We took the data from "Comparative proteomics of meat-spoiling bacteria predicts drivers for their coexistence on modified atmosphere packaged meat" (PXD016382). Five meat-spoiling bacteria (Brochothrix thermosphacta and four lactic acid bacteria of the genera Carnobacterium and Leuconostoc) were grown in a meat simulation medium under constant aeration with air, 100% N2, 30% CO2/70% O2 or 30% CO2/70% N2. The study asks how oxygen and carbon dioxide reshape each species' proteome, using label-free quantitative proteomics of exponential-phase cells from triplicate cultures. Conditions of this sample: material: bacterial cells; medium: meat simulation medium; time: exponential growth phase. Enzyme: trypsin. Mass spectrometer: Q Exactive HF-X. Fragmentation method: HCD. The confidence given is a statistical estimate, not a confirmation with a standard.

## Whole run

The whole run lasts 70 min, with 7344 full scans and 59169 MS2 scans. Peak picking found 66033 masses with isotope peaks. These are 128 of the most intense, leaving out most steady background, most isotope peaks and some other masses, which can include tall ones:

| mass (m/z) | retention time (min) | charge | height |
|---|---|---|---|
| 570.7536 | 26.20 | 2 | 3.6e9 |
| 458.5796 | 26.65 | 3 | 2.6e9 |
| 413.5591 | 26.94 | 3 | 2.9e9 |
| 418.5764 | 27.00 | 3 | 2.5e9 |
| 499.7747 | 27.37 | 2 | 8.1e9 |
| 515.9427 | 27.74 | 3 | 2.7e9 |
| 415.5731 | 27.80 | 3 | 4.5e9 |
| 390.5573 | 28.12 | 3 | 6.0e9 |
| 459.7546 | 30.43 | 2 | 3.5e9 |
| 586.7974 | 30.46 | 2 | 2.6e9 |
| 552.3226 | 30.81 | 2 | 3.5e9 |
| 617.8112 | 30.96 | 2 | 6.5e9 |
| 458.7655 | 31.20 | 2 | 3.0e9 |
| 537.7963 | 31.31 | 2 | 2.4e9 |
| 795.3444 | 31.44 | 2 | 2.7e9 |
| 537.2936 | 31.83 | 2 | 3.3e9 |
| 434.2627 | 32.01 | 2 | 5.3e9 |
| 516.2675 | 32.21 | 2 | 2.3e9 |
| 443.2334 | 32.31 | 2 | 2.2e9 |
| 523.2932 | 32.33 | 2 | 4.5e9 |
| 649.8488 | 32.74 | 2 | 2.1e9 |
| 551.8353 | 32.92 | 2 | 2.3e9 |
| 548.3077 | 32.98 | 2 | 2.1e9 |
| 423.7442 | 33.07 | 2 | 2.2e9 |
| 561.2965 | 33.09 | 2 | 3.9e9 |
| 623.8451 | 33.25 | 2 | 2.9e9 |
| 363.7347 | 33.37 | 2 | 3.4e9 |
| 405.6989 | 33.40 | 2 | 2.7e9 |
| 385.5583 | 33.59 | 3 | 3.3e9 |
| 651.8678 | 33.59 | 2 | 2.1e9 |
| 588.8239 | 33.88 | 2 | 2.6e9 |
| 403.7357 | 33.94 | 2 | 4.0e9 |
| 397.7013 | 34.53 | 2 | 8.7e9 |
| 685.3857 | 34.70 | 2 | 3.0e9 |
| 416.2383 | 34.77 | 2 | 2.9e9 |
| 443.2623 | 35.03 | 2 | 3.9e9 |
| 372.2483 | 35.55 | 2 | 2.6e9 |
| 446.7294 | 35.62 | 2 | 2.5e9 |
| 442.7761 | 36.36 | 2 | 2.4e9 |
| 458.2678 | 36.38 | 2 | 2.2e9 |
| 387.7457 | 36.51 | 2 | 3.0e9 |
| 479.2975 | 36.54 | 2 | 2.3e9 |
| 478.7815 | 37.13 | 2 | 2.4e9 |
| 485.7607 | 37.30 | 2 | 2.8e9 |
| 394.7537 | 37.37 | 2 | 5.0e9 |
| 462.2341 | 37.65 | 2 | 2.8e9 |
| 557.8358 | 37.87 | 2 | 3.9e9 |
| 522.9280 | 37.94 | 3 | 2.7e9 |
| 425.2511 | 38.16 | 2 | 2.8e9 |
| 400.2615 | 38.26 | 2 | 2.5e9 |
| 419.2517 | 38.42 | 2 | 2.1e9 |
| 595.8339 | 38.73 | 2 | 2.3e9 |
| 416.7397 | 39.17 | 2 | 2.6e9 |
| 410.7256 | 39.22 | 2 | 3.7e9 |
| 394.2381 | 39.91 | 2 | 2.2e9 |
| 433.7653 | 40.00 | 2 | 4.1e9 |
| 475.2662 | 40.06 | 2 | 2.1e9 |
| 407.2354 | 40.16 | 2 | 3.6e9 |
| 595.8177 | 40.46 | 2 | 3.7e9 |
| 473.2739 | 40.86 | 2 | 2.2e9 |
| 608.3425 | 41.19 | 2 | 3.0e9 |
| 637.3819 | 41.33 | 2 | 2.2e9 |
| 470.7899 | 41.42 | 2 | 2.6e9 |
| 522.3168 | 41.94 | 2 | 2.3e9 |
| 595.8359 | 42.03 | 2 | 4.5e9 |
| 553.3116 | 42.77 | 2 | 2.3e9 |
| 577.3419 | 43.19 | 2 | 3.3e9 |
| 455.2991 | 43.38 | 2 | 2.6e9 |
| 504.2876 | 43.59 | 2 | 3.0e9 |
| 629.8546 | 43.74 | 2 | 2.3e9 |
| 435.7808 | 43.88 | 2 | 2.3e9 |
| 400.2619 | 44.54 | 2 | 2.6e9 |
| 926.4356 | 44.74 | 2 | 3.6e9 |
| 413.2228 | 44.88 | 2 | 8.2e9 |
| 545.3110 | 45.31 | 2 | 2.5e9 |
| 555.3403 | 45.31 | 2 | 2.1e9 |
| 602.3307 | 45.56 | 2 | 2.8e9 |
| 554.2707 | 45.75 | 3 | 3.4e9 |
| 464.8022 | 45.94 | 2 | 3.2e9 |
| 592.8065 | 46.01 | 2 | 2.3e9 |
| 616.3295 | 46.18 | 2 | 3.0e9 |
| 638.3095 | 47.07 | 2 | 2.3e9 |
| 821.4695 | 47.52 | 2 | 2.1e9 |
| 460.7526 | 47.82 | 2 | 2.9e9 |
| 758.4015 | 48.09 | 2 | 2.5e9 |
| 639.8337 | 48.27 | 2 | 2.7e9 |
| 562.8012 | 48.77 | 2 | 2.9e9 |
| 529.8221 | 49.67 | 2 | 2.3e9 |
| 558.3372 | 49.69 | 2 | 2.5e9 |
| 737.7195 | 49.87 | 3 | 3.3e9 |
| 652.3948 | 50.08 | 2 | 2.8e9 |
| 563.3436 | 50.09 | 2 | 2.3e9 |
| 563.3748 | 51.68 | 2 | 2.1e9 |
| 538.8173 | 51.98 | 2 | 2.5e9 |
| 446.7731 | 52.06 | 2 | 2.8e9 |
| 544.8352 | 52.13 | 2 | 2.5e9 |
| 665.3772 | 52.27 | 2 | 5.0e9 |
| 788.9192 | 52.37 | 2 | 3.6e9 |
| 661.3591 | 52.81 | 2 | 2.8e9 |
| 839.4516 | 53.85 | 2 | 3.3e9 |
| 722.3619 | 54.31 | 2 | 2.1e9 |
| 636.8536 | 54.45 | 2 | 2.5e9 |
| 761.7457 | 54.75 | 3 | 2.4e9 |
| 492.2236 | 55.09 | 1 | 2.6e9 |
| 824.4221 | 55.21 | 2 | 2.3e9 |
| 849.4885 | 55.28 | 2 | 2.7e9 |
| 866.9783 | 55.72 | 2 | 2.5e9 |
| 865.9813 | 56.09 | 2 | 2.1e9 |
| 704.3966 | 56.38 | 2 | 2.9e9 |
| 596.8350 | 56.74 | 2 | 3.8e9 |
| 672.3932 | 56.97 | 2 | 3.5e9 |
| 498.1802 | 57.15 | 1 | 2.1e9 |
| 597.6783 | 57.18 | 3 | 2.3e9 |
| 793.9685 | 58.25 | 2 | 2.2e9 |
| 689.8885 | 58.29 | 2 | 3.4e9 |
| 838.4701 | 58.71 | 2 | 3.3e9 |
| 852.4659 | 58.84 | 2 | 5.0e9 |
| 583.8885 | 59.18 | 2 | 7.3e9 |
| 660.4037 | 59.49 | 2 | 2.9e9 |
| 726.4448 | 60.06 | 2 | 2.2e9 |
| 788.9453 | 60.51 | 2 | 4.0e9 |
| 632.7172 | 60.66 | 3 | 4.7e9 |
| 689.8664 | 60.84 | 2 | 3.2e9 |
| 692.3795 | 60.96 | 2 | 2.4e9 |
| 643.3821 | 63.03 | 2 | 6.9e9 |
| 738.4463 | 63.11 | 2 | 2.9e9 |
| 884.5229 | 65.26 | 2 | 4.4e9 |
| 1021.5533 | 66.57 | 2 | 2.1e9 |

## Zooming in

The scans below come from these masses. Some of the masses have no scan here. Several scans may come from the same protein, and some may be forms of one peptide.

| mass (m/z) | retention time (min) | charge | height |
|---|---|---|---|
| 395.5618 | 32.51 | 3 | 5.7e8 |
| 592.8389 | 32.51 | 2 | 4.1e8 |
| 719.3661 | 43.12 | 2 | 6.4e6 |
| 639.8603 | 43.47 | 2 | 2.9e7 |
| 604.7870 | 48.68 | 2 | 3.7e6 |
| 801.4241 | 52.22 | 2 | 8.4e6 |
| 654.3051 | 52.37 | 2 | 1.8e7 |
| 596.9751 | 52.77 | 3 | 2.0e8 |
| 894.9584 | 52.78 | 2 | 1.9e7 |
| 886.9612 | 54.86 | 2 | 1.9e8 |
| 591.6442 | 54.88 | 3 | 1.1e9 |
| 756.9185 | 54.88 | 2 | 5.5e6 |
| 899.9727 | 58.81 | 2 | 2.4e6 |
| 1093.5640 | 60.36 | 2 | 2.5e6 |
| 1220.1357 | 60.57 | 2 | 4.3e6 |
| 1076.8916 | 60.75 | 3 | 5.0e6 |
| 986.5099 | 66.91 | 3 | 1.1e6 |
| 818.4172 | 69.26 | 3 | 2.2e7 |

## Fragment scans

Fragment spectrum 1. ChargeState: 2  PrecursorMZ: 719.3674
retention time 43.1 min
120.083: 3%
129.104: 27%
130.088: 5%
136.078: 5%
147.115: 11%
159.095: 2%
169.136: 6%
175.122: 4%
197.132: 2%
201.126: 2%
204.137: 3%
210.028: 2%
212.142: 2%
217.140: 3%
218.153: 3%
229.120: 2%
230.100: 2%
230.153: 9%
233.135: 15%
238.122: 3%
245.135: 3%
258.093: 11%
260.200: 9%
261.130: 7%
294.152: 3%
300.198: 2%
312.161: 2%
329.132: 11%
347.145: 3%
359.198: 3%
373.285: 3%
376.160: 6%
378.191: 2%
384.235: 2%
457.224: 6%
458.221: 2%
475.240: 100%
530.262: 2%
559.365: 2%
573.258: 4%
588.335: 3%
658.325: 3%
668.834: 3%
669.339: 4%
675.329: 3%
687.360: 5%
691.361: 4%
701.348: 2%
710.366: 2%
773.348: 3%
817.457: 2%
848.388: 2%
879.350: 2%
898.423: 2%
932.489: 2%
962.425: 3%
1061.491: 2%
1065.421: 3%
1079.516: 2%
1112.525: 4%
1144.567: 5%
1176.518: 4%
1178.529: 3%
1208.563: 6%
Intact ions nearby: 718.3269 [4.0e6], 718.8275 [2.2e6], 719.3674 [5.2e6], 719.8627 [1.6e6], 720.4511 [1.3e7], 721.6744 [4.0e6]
Fragment ions: 147.12 = y1; 260.20 = y2; 373.29 = y3; 559.37 = y4; 817.46 = y6; 932.49 = y7; 1079.52 = y8; 1208.56 = y9; 668.83 = y10^2; 230.15 = b2; 359.20 = b3; 879.35 = b7; 1065.42 = b8; 1178.53 = b9; 129.10 = y1-H2O; 130.09 = y1-NH3; 1061.49 = y8-H2O; 1144.57 = y9-CH4SO; 212.14 = b2-H2O; 687.36 = p-CH4SO^2; 710.37 = p-H2O^2; 159.10 = imm(W); 669.34 = y10^2 isotope
Candidate peptides:
  TKEM[Oxidation]DEEWLLK, 90%

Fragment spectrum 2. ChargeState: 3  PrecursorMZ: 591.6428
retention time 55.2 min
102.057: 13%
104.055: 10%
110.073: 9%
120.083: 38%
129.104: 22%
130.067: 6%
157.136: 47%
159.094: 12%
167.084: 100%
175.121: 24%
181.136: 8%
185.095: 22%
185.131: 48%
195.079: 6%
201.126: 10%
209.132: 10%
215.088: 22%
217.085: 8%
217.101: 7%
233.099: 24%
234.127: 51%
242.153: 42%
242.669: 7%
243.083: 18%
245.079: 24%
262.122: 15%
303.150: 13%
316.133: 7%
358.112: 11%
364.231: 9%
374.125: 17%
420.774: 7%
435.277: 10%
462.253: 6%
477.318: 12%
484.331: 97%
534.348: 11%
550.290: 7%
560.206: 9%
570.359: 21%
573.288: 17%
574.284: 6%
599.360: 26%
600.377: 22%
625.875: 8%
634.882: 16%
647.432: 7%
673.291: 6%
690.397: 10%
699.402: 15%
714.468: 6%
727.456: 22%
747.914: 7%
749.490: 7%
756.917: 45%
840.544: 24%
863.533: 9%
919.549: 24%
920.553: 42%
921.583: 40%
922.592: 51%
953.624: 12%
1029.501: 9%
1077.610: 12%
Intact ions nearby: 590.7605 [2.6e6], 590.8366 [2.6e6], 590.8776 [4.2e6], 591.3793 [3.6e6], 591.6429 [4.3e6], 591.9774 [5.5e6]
Fragment ions: 175.12 = y1; 484.33 = y4; 242.67 = y4^2; 599.36 = y5; 727.46 = y6; 364.23 = y6^2; 840.54 = y7; 420.77 = y7^2; 953.62 = y8; 477.32 = y8^2; 570.36 = y9^2; 634.88 = y10^2; 699.40 = y11^2; 756.92 = y12^2; 625.88 = y10-H2O^2; 690.40 = y11-H2O^2; 747.91 = y12-H2O^2; 243.08 = b2-H2O; 358.11 = b3-H2O; 102.06 = a1; 233.10 = a2; 374.13 = int DEE; 560.21 = int DEEW; 104.06 = imm(M); 159.09 = imm(W)
Candidate peptides:
  EMDEEWLLKDPIVR, 99%
Further peaks fit a co-eluting peptide: NFGNTLVFIR (2+, m/z 590.84): 262.12 = b2; 435.28 = y3; 534.35 = y4; 647.43 = y5; 919.55 = y8

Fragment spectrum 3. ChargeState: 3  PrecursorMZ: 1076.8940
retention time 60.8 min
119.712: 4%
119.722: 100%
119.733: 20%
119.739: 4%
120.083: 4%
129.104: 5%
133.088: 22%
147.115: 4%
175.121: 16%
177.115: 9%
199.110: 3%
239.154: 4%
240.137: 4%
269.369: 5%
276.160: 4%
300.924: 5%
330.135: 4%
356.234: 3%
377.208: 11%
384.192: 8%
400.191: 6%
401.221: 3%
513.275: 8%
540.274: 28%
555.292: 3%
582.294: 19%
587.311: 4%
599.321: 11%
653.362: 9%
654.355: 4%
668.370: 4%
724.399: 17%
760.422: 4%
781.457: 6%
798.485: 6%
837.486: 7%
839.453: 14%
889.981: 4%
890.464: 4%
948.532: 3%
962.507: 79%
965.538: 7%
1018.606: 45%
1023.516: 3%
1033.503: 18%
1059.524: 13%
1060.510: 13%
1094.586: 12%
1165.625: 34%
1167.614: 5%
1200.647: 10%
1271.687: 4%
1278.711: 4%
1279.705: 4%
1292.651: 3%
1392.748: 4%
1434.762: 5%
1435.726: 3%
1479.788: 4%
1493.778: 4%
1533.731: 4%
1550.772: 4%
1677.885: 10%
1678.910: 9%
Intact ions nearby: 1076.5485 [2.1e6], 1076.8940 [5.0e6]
Fragment ions: 147.12 = y1; 276.16 = y2; 377.21 = y3; 540.27 = y4; 653.36 = y5; 724.40 = y6; 837.49 = y7; 965.54 = y8; 1094.59 = y9; 1165.63 = y10; 1278.71 = y11; 1392.75 = y12; 1479.79 = y13; 1677.89 = y15; 839.45 = y15^2; 889.98 = y16^2; 356.23 = b3; 798.49 = b7; 587.31 = b10^2; 1550.77 = b13; 129.10 = y1-H2O; 239.15 = b2-H2O; 240.14 = b2-NH3; 555.29 = b5-NH3; 668.37 = b6-NH3; 781.46 = b7-NH3; 1533.73 = b13-NH3; 1023.52 = b18-NH3^2; 400.19 = int PTSN; 513.28 = int PTSNI; 120.08 = imm(F); 1279.71 = y11 isotope
Candidate peptides:
  QKVTDLLNNM[Oxidation]FETPTSNIAEQIAIYTEK selected as M+1, 99%

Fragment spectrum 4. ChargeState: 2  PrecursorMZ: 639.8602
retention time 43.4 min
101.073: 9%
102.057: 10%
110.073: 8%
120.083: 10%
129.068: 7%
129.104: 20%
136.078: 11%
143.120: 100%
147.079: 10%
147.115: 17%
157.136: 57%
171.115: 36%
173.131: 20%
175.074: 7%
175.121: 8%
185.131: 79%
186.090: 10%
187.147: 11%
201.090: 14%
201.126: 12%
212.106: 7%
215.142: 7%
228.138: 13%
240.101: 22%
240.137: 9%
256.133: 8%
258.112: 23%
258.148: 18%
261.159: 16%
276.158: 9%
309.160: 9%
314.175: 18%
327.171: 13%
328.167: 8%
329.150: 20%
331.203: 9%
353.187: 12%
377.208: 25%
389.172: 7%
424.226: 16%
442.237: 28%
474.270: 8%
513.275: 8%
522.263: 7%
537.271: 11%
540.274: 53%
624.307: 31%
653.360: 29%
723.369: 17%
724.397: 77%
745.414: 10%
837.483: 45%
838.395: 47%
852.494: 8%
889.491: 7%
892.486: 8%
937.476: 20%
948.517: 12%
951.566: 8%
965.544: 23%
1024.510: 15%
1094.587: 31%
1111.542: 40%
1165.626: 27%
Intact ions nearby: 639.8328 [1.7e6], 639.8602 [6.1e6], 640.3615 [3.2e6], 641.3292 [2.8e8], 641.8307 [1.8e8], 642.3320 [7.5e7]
Fragment ions: 147.12 = y1; 276.16 = y2; 377.21 = y3; 540.27 = y4; 653.36 = y5; 724.40 = y6; 837.48 = y7; 965.54 = y8; 1094.59 = y9; 1165.63 = y10; 185.13 = b2; 314.18 = b3; 442.24 = b4; 129.10 = y1-H2O; 258.15 = y2-H2O; 522.26 = y4-H2O; 948.52 = y8-NH3; 474.27 = y8-H2O^2; 424.23 = b4-H2O; 157.14 = a2; 201.09 = int AE; 240.10 = int EQ-H2O; 258.11 = int EQ; 329.15 = int AEQ; 101.07 = imm(Q); 102.06 = imm(E); 136.08 = imm(Y)
Candidate peptides:
  IAEQIAIYTEK, 99%

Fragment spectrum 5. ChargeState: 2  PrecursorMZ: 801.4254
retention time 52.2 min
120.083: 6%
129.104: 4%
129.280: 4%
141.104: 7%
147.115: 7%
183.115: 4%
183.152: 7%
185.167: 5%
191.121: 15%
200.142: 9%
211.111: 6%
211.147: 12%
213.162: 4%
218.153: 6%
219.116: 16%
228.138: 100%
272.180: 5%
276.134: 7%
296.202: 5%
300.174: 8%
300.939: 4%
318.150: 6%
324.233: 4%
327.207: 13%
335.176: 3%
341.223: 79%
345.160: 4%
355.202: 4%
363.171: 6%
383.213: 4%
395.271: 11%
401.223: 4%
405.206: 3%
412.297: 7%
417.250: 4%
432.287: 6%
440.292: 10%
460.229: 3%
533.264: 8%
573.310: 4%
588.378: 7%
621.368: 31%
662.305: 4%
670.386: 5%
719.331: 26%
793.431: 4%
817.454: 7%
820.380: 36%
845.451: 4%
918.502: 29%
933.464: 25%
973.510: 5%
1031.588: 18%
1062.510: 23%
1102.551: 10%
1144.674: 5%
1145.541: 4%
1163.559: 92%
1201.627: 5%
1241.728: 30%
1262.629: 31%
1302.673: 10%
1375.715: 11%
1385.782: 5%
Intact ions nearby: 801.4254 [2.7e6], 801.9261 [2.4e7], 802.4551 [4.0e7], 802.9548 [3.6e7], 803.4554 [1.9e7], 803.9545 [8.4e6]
Fragment ions: 417.25 = y3; 845.45 = y7; 973.51 = y8; 1102.55 = y9; 1201.63 = y10; 1302.67 = y11; 300.17 = b2; 401.22 = b3; 383.21 = b3-H2O; 272.18 = a2
Candidate peptides:
  LWTVEQEEAVIER, 85%

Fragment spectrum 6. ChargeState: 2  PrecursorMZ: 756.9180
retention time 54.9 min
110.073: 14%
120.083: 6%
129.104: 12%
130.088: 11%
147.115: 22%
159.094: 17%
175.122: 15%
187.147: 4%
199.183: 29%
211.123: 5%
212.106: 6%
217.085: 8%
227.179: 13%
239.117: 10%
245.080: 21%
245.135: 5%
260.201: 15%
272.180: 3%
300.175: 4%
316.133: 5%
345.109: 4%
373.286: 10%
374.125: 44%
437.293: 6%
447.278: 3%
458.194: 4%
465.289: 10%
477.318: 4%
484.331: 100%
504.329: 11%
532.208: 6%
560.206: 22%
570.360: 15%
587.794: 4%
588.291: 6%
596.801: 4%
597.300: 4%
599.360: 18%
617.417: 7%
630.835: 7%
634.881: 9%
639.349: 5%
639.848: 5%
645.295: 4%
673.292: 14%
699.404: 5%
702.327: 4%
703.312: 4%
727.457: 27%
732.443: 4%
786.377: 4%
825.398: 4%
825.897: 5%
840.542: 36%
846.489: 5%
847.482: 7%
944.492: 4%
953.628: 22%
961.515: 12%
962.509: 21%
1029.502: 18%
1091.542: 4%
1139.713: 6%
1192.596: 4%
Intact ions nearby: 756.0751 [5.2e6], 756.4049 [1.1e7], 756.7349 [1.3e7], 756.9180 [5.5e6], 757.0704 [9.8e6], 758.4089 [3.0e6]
Compared with scan 2, this peptide measures about 260.09 Da lighter. The two peak together, so the shorter may have broken off the longer in the ion source. Shared peaks include scan 2's y5, y6, y7, y8, y8^2, y9^2, y10^2 and y11^2.
Fragment ions: 175.12 = y1; 484.33 = y4; 599.36 = y5; 727.46 = y6; 840.54 = y7; 953.63 = y8; 477.32 = y8^2; 1139.71 = y9; 570.36 = y9^2; 634.88 = y10^2; 699.40 = y11^2; 245.08 = b2; 374.13 = b3; 560.21 = b4; 673.29 = b5; 786.38 = b6; 1029.50 = b8; 217.09 = a2; 532.21 = a4; 645.30 = a5; 199.18 = int LL-CO; 227.18 = int LL; 272.18 = int WL-CO; 300.18 = int WL; 316.13 = int EW; 159.09 = imm(W)
Candidate peptides:
  DEEWLLKDPIVR, 99%

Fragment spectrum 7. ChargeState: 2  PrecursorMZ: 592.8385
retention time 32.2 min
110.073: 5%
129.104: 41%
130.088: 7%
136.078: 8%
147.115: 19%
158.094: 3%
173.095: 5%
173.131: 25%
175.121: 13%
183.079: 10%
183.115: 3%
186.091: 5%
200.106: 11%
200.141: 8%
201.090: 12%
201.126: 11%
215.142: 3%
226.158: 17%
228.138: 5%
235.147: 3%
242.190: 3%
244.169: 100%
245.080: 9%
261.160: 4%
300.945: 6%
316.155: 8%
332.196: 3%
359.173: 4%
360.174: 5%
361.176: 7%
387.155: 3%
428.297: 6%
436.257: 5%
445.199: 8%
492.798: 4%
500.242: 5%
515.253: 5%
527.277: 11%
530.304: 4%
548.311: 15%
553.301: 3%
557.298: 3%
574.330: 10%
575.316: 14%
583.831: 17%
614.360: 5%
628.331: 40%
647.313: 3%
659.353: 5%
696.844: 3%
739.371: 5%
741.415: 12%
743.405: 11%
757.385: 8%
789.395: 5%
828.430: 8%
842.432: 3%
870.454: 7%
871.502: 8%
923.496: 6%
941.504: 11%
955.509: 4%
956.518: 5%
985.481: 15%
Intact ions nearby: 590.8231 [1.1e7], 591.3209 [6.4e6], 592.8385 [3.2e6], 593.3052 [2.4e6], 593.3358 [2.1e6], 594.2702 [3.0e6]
Fragment ions: 147.12 = y1; 244.17 = y2; 428.30 = y4; 614.36 = y6; 743.41 = y7; 871.50 = y8; 436.26 = y8^2; 492.80 = y9^2; 201.09 = b2; 757.39 = b7; 828.43 = b8; 941.50 = b9; 129.10 = y1-H2O; 130.09 = y1-NH3; 226.16 = y2-H2O; 183.08 = b2-H2O; 553.30 = b5-H2O; 739.37 = b7-H2O; 923.50 = b9-H2O; 173.10 = a2; 583.83 = p-H2O^2; 387.16 = int EADA
Candidate peptides:
  EAIKEADAIPK, 99%

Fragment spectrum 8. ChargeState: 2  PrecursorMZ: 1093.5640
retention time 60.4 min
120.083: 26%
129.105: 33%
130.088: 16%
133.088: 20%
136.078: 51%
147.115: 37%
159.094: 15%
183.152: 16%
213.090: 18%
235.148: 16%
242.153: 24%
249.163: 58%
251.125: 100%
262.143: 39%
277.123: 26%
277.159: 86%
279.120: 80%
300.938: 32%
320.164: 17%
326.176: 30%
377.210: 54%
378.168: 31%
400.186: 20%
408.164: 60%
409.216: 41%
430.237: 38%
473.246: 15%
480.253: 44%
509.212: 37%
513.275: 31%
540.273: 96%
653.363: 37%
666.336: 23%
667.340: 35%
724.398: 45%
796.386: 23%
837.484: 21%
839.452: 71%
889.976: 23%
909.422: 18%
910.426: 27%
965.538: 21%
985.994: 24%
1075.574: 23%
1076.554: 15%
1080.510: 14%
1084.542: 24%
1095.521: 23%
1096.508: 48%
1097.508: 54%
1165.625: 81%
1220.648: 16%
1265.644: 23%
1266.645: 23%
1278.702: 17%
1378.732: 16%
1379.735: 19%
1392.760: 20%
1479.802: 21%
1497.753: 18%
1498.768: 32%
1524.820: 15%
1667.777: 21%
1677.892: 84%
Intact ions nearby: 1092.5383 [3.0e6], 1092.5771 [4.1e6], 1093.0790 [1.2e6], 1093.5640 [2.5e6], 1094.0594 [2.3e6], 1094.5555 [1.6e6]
Against scan 4, this peptide measures about 907.41 Da heavier. The peaks in common include that scan's y1, y3, y4, y5, y6, y7, y8 and y10.
Fragment ions: 147.12 = y1; 377.21 = y3; 540.27 = y4; 653.36 = y5; 724.40 = y6; 837.48 = y7; 965.54 = y8; 1165.63 = y10; 1278.70 = y11; 1392.76 = y12; 1479.80 = y13; 1677.89 = y15; 839.45 = y15^2; 889.98 = y16^2; 279.12 = b2; 408.16 = b3; 509.21 = b4; 129.11 = y1-H2O; 130.09 = y1-NH3; 251.13 = a2; 1084.54 = p-H2O^2; 242.15 = int QI; 249.16 = int IY-CO; 277.12 = int FE; 277.16 = int IY; 378.17 = int FET; 400.19 = int PTSN; 513.28 = int PTSNI; 120.08 = imm(F); 136.08 = imm(Y)
Candidate peptides:
  MFETPTSNIAEQIAIYTEK, 90%

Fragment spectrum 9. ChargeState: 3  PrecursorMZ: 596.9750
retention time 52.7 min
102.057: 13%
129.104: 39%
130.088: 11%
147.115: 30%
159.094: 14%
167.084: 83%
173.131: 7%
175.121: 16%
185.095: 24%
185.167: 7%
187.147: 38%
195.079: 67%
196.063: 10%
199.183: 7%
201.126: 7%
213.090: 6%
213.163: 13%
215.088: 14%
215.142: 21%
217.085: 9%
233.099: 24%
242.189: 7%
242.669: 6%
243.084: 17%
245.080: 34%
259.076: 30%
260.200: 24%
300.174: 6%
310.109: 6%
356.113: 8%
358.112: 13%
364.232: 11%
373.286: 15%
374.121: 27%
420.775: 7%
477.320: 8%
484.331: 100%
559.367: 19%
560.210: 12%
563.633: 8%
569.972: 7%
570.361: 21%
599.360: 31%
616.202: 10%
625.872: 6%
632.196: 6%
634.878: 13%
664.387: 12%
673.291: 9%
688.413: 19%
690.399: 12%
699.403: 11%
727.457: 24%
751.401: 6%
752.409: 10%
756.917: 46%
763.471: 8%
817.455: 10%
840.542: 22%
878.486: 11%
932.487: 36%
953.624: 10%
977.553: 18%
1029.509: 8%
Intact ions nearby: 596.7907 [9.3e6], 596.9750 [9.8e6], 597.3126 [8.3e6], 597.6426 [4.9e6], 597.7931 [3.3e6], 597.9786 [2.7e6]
Relative to scan 2, the neutral mass is about 16.00 Da heavier. Shared peaks include that scan's y7, y7^2, y8, y8^2, y9^2, y10^2, y11^2 and y12^2.
Fragment ions: 175.12 = y1; 484.33 = y4; 242.67 = y4^2; 599.36 = y5; 727.46 = y6; 364.23 = y6^2; 840.54 = y7; 420.78 = y7^2; 953.62 = y8; 477.32 = y8^2; 570.36 = y9^2; 634.88 = y10^2; 699.40 = y11^2; 756.92 = y12^2; 625.87 = y10-H2O^2; 690.40 = y11-H2O^2; 213.09 = b2-CH4SO; 259.08 = b2-H2O; 632.20 = b5-H2O; 102.06 = a1; 560.21 = int DEEW; 159.09 = imm(W)
Candidate peptides:
  EM[Oxidation]DEEWLLKDPIVR, 99%

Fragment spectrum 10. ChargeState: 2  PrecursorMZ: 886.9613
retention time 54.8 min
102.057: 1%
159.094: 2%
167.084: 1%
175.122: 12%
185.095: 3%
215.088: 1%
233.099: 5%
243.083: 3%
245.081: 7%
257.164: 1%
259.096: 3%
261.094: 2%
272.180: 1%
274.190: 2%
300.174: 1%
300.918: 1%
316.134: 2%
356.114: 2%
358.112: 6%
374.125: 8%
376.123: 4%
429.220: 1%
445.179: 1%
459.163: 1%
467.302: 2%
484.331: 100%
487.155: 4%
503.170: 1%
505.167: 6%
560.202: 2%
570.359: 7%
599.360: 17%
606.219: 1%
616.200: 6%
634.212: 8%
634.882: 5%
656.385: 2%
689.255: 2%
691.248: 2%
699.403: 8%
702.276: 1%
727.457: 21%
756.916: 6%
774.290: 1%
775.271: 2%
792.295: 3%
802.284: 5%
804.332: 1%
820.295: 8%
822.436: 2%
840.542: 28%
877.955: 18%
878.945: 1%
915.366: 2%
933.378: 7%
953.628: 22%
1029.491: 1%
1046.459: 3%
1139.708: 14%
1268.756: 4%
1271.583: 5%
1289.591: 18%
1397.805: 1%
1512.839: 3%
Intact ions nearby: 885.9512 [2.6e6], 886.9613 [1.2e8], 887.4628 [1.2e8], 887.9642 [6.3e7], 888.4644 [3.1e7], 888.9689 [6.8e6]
The same neutral mass as scan 2, at another charge and at about the same time. Shared peaks include that scan's y5, y6, y7, y8, y9^2, y10^2, y11^2 and y12^2.
Fragment ions: 175.12 = y1; 274.19 = y2; 484.33 = y4; 599.36 = y5; 727.46 = y6; 840.54 = y7; 953.63 = y8; 1139.71 = y9; 570.36 = y9^2; 1268.76 = y10; 634.88 = y10^2; 1397.81 = y11; 699.40 = y11^2; 1512.84 = y12; 756.92 = y12^2; 822.44 = y13^2; 261.09 = b2; 376.12 = b3; 505.17 = b4; 634.21 = b5; 820.30 = b6; 933.38 = b7; 1046.46 = b8; 1289.59 = b10; 257.16 = y2-NH3; 467.30 = y4-NH3; 243.08 = b2-H2O; 358.11 = b3-H2O; 487.16 = b4-H2O; 616.20 = b5-H2O; 802.28 = b6-H2O; 915.37 = b7-H2O; 1271.58 = b10-H2O; 102.06 = a1; 233.10 = a2; 606.22 = a5; 792.30 = a6; 877.96 = p-H2O^2; 245.08 = int DE; 259.10 = int EE; 272.18 = int WL-CO; 300.17 = int WL; 316.13 = int EW; 356.11 = int DEE-H2O; 374.13 = int DEE; 429.22 = int EWL; 445.18 = int EEW; 159.09 = imm(W)
Candidate peptides:
  EMDEEWLLKDPIVR, 99%

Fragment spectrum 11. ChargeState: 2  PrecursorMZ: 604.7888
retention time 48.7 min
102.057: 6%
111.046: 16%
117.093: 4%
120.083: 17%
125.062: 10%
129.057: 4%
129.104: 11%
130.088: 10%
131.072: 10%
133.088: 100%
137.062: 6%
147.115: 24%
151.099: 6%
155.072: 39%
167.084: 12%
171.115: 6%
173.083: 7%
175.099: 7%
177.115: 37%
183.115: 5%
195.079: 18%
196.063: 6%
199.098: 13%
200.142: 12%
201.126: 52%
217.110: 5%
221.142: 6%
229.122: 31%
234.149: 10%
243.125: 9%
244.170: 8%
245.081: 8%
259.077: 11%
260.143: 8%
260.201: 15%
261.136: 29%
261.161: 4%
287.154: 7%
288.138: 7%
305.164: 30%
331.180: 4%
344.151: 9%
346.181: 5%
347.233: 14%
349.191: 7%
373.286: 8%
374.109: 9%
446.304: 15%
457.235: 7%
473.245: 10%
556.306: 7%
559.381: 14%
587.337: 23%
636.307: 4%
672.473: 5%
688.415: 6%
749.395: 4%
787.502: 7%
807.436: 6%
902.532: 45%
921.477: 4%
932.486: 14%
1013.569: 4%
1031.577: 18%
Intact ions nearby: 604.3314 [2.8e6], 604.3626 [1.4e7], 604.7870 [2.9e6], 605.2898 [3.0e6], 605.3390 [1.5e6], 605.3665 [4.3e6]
Against scan 1, this peptide measures about 229.16 Da lighter. The peaks in common include that scan's y1, y2, y3 and y7.
Fragment ions: 147.12 = y1; 260.20 = y2; 373.29 = y3; 688.42 = y5; 932.49 = y7; 129.10 = y1-H2O; 130.09 = y1-NH3; 259.08 = b2-H2O; 374.11 = b3-H2O; 102.06 = a1
Candidate peptides:
  EM[Oxidation]DEEWLLK, 90%

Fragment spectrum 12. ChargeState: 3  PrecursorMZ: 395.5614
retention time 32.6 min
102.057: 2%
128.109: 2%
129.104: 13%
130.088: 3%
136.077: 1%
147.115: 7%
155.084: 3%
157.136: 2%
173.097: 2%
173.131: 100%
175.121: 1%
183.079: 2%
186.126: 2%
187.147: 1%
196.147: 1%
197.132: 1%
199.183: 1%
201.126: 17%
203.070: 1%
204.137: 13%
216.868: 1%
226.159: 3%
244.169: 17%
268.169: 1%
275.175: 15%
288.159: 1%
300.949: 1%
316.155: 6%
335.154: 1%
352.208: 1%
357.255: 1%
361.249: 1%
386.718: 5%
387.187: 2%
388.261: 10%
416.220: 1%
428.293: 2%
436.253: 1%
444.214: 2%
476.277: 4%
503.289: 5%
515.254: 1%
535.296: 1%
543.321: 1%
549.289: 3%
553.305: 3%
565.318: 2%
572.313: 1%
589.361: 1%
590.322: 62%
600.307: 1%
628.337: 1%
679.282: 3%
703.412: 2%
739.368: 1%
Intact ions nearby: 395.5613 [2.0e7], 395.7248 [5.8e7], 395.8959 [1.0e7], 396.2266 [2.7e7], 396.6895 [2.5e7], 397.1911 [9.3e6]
The same neutral mass as scan 7, in a different charge state and at about the same time. Recurring here: scan 7's y1, y2, y4 and y8^2.
Fragment ions: 147.12 = y1; 244.17 = y2; 357.26 = y3; 428.29 = y4; 543.32 = y5; 436.25 = y8^2; 129.10 = y1-H2O; 130.09 = y1-NH3; 226.16 = y2-H2O; 183.08 = b2-H2O; 553.31 = b5-H2O; 739.37 = b7-H2O; 102.06 = a1; 173.10 = a2
Candidate peptides:
  EAIKEADAIPK, 90%

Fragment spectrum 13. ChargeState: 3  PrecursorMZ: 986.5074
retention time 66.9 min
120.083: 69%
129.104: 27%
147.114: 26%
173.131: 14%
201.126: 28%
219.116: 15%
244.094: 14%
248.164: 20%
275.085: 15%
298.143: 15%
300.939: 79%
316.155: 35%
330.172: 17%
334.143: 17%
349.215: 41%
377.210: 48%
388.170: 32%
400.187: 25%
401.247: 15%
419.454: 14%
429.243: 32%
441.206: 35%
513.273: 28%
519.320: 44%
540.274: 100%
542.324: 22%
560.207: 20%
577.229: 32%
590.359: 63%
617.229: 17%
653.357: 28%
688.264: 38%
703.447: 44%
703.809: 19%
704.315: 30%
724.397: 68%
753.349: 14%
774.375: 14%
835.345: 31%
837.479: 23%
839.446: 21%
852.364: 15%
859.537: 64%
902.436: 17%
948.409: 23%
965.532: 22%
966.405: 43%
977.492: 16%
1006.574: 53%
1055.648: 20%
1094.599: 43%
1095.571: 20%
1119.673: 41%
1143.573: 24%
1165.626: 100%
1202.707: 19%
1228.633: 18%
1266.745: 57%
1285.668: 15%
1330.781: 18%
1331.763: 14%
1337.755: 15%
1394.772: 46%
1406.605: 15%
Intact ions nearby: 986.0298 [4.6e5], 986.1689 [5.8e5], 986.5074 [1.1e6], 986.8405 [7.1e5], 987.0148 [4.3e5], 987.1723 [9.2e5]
Fragment ions: 147.11 = y1; 377.21 = y3; 540.27 = y4; 653.36 = y5; 724.40 = y6; 837.48 = y7; 965.53 = y8; 1094.60 = y9; 1165.63 = y10; 839.45 = y15^2; 201.13 = b2; 316.16 = b3; 429.24 = b4; 542.32 = b5; 902.44 = b8; 129.10 = y1-H2O; 298.14 = b3-H2O; 173.13 = a2; 401.25 = a4; 330.17 = int TDL; 400.19 = int PTSN; 513.27 = int PTSNI; 120.08 = imm(F)
Candidate peptides:
  VTDLLN[Deamidated]NMFETPTSNIAEQIAIYTEK selected as M+1, 40%
  VTDLLNN[Deamidated]MFETPTSNIAEQIAIYTEK selected as M+1, 30%
  VTDLLNNMFETPTSNIAEQIAIYTEK selected as M+2, 15%

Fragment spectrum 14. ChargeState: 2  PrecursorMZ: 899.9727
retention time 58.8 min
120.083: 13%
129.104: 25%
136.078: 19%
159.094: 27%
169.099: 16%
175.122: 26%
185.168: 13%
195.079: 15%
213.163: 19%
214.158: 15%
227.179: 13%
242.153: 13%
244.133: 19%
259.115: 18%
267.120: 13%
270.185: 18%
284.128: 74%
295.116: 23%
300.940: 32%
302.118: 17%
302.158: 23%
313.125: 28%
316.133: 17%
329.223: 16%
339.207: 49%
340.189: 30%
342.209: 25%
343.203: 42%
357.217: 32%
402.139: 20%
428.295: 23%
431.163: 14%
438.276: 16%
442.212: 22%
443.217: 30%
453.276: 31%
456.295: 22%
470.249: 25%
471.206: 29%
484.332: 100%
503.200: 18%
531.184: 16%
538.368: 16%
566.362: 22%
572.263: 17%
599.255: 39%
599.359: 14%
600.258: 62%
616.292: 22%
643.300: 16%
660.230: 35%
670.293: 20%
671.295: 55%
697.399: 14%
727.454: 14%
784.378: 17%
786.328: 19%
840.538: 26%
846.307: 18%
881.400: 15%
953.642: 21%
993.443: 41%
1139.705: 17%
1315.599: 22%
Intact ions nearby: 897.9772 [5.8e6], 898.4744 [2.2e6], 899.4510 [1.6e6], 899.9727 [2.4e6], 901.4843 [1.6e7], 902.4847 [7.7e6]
Against scan 10, this peptide measures about 26.02 Da heavier. Recurring here: that scan's y1, y4, y5, y6, y7, y8 and y9. Shifted by that mass: scan 10's b3 to 402.14, b4 to 531.18, b5 to 660.23, b6 to 846.31, b10 to 1315.60.
Fragment ions: 175.12 = y1; 484.33 = y4; 599.36 = y5; 727.45 = y6; 840.54 = y7; 953.64 = y8; 1139.71 = y9; 402.14 = b3; 531.18 = b4; 660.23 = b5; 846.31 = b6; 1315.60 = b10; 259.12 = a2; 357.22 = int LKD; 159.09 = imm(W)
Candidate peptides:
  [Delta:H(2)C(2)]-EMDEEWLLKDPIVR, 90%

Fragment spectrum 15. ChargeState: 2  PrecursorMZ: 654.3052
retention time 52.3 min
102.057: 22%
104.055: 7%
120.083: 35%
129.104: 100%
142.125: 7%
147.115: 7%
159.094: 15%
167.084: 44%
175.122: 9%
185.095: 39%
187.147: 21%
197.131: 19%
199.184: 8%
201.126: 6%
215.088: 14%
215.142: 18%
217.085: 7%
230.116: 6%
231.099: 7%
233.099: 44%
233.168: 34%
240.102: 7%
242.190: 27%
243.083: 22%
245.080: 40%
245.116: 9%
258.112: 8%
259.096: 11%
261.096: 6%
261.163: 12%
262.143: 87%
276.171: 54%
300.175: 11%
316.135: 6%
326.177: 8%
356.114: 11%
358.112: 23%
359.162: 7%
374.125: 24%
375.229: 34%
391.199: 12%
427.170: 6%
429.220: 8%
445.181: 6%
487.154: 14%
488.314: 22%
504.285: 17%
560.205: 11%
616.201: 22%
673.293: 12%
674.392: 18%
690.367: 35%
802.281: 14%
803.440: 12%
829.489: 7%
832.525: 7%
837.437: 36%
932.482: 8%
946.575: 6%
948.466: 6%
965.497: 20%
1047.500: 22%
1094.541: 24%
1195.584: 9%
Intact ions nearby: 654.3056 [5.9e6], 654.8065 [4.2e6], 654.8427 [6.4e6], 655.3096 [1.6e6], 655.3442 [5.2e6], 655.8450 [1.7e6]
Relative to scan 2, the neutral mass is about 465.31 Da lighter. Shifted by that mass: scan 2's y6 to 262.14 (y2 here), y7 to 375.23 (y3 here), y8 to 488.31 (y4 here).
Fragment ions: 262.14 = y2; 375.23 = y3; 488.31 = y4; 674.39 = y5; 803.44 = y6; 932.48 = y7; 261.10 = b2; 245.12 = y2-NH3; 243.08 = b2-H2O; 358.11 = b3-H2O; 487.15 = b4-H2O; 616.20 = b5-H2O; 802.28 = b6-H2O; 102.06 = a1; 233.10 = a2; 356.11 = int DEE-H2O; 374.13 = int DEE; 429.22 = int EWL; 445.18 = int EEW; 560.21 = int DEEW; 104.06 = imm(M); 159.09 = imm(W)
Candidate peptides:
  EMDEEWLLKD, 99%

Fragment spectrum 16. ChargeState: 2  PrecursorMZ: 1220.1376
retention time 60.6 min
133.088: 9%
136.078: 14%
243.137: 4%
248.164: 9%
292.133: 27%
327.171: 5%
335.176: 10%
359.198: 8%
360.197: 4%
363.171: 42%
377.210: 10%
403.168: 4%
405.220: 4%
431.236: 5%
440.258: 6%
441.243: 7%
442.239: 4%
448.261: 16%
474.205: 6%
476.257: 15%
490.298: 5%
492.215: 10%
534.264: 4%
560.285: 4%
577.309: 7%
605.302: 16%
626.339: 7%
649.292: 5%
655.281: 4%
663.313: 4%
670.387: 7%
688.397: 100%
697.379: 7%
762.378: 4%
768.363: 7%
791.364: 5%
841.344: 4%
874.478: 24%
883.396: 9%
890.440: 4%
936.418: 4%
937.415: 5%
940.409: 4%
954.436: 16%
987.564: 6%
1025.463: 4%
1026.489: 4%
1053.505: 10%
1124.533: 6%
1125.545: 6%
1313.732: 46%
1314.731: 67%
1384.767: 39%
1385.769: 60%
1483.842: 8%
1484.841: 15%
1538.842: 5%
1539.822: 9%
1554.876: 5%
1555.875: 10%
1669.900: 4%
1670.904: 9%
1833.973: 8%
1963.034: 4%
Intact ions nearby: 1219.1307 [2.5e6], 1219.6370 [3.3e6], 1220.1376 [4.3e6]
Fragment ions: none
Candidate peptides: not identified

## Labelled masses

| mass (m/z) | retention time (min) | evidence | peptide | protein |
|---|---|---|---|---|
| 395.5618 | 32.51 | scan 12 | EAIKEADAIPK | pdhA |
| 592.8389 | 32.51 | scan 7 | EAIKEADAIPK | pdhA |
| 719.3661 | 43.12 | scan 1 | TKEM[Oxidation]DEEWLLK | pdhA |
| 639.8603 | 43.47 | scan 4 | IAEQIAIYTEK | pdhA |
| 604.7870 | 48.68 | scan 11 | EM[Oxidation]DEEWLLK | pdhA |
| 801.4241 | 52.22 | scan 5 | LWTVEQEEAVIER | pdhA |
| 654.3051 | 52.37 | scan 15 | EMDEEWLLKD | pdhA |
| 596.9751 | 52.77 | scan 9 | EM[Oxidation]DEEWLLKDPIVR | pdhA |
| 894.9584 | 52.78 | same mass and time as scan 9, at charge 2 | EM[Oxidation]DEEWLLKDPIVR | pdhA |
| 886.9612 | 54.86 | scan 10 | EMDEEWLLKDPIVR | pdhA |
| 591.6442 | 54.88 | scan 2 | EMDEEWLLKDPIVR | pdhA |
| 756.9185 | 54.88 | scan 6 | DEEWLLKDPIVR | pdhA |
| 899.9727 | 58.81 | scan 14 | [Delta:H(2)C(2)]-EMDEEWLLKDPIVR | pdhA |
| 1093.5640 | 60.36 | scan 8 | MFETPTSNIAEQIAIYTEK | pdhA |
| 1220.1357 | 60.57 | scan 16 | no label | - |
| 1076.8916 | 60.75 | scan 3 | QKVTDLLNNM[Oxidation]FETPTSNIAEQIAIYTEK selected as M+1 | pdhA |
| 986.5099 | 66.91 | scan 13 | VTDLLN[Deamidated]NMFETPTSNIAEQIAIYTEK selected as M+1 (uncertain) | pdhA |
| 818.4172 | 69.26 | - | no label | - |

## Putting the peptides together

- Scans 1, 2, 3, 4, 5, 6, 7, 8, 9, 10, 11, 12, 13, 14 and 15: 11 peptides of Pyruvate dehydrogenase E1 component subunit alpha (pdhA, A0A1D2LH44). These scans cover residues 286-301, 311-323 and 330-368 of its 371 residues.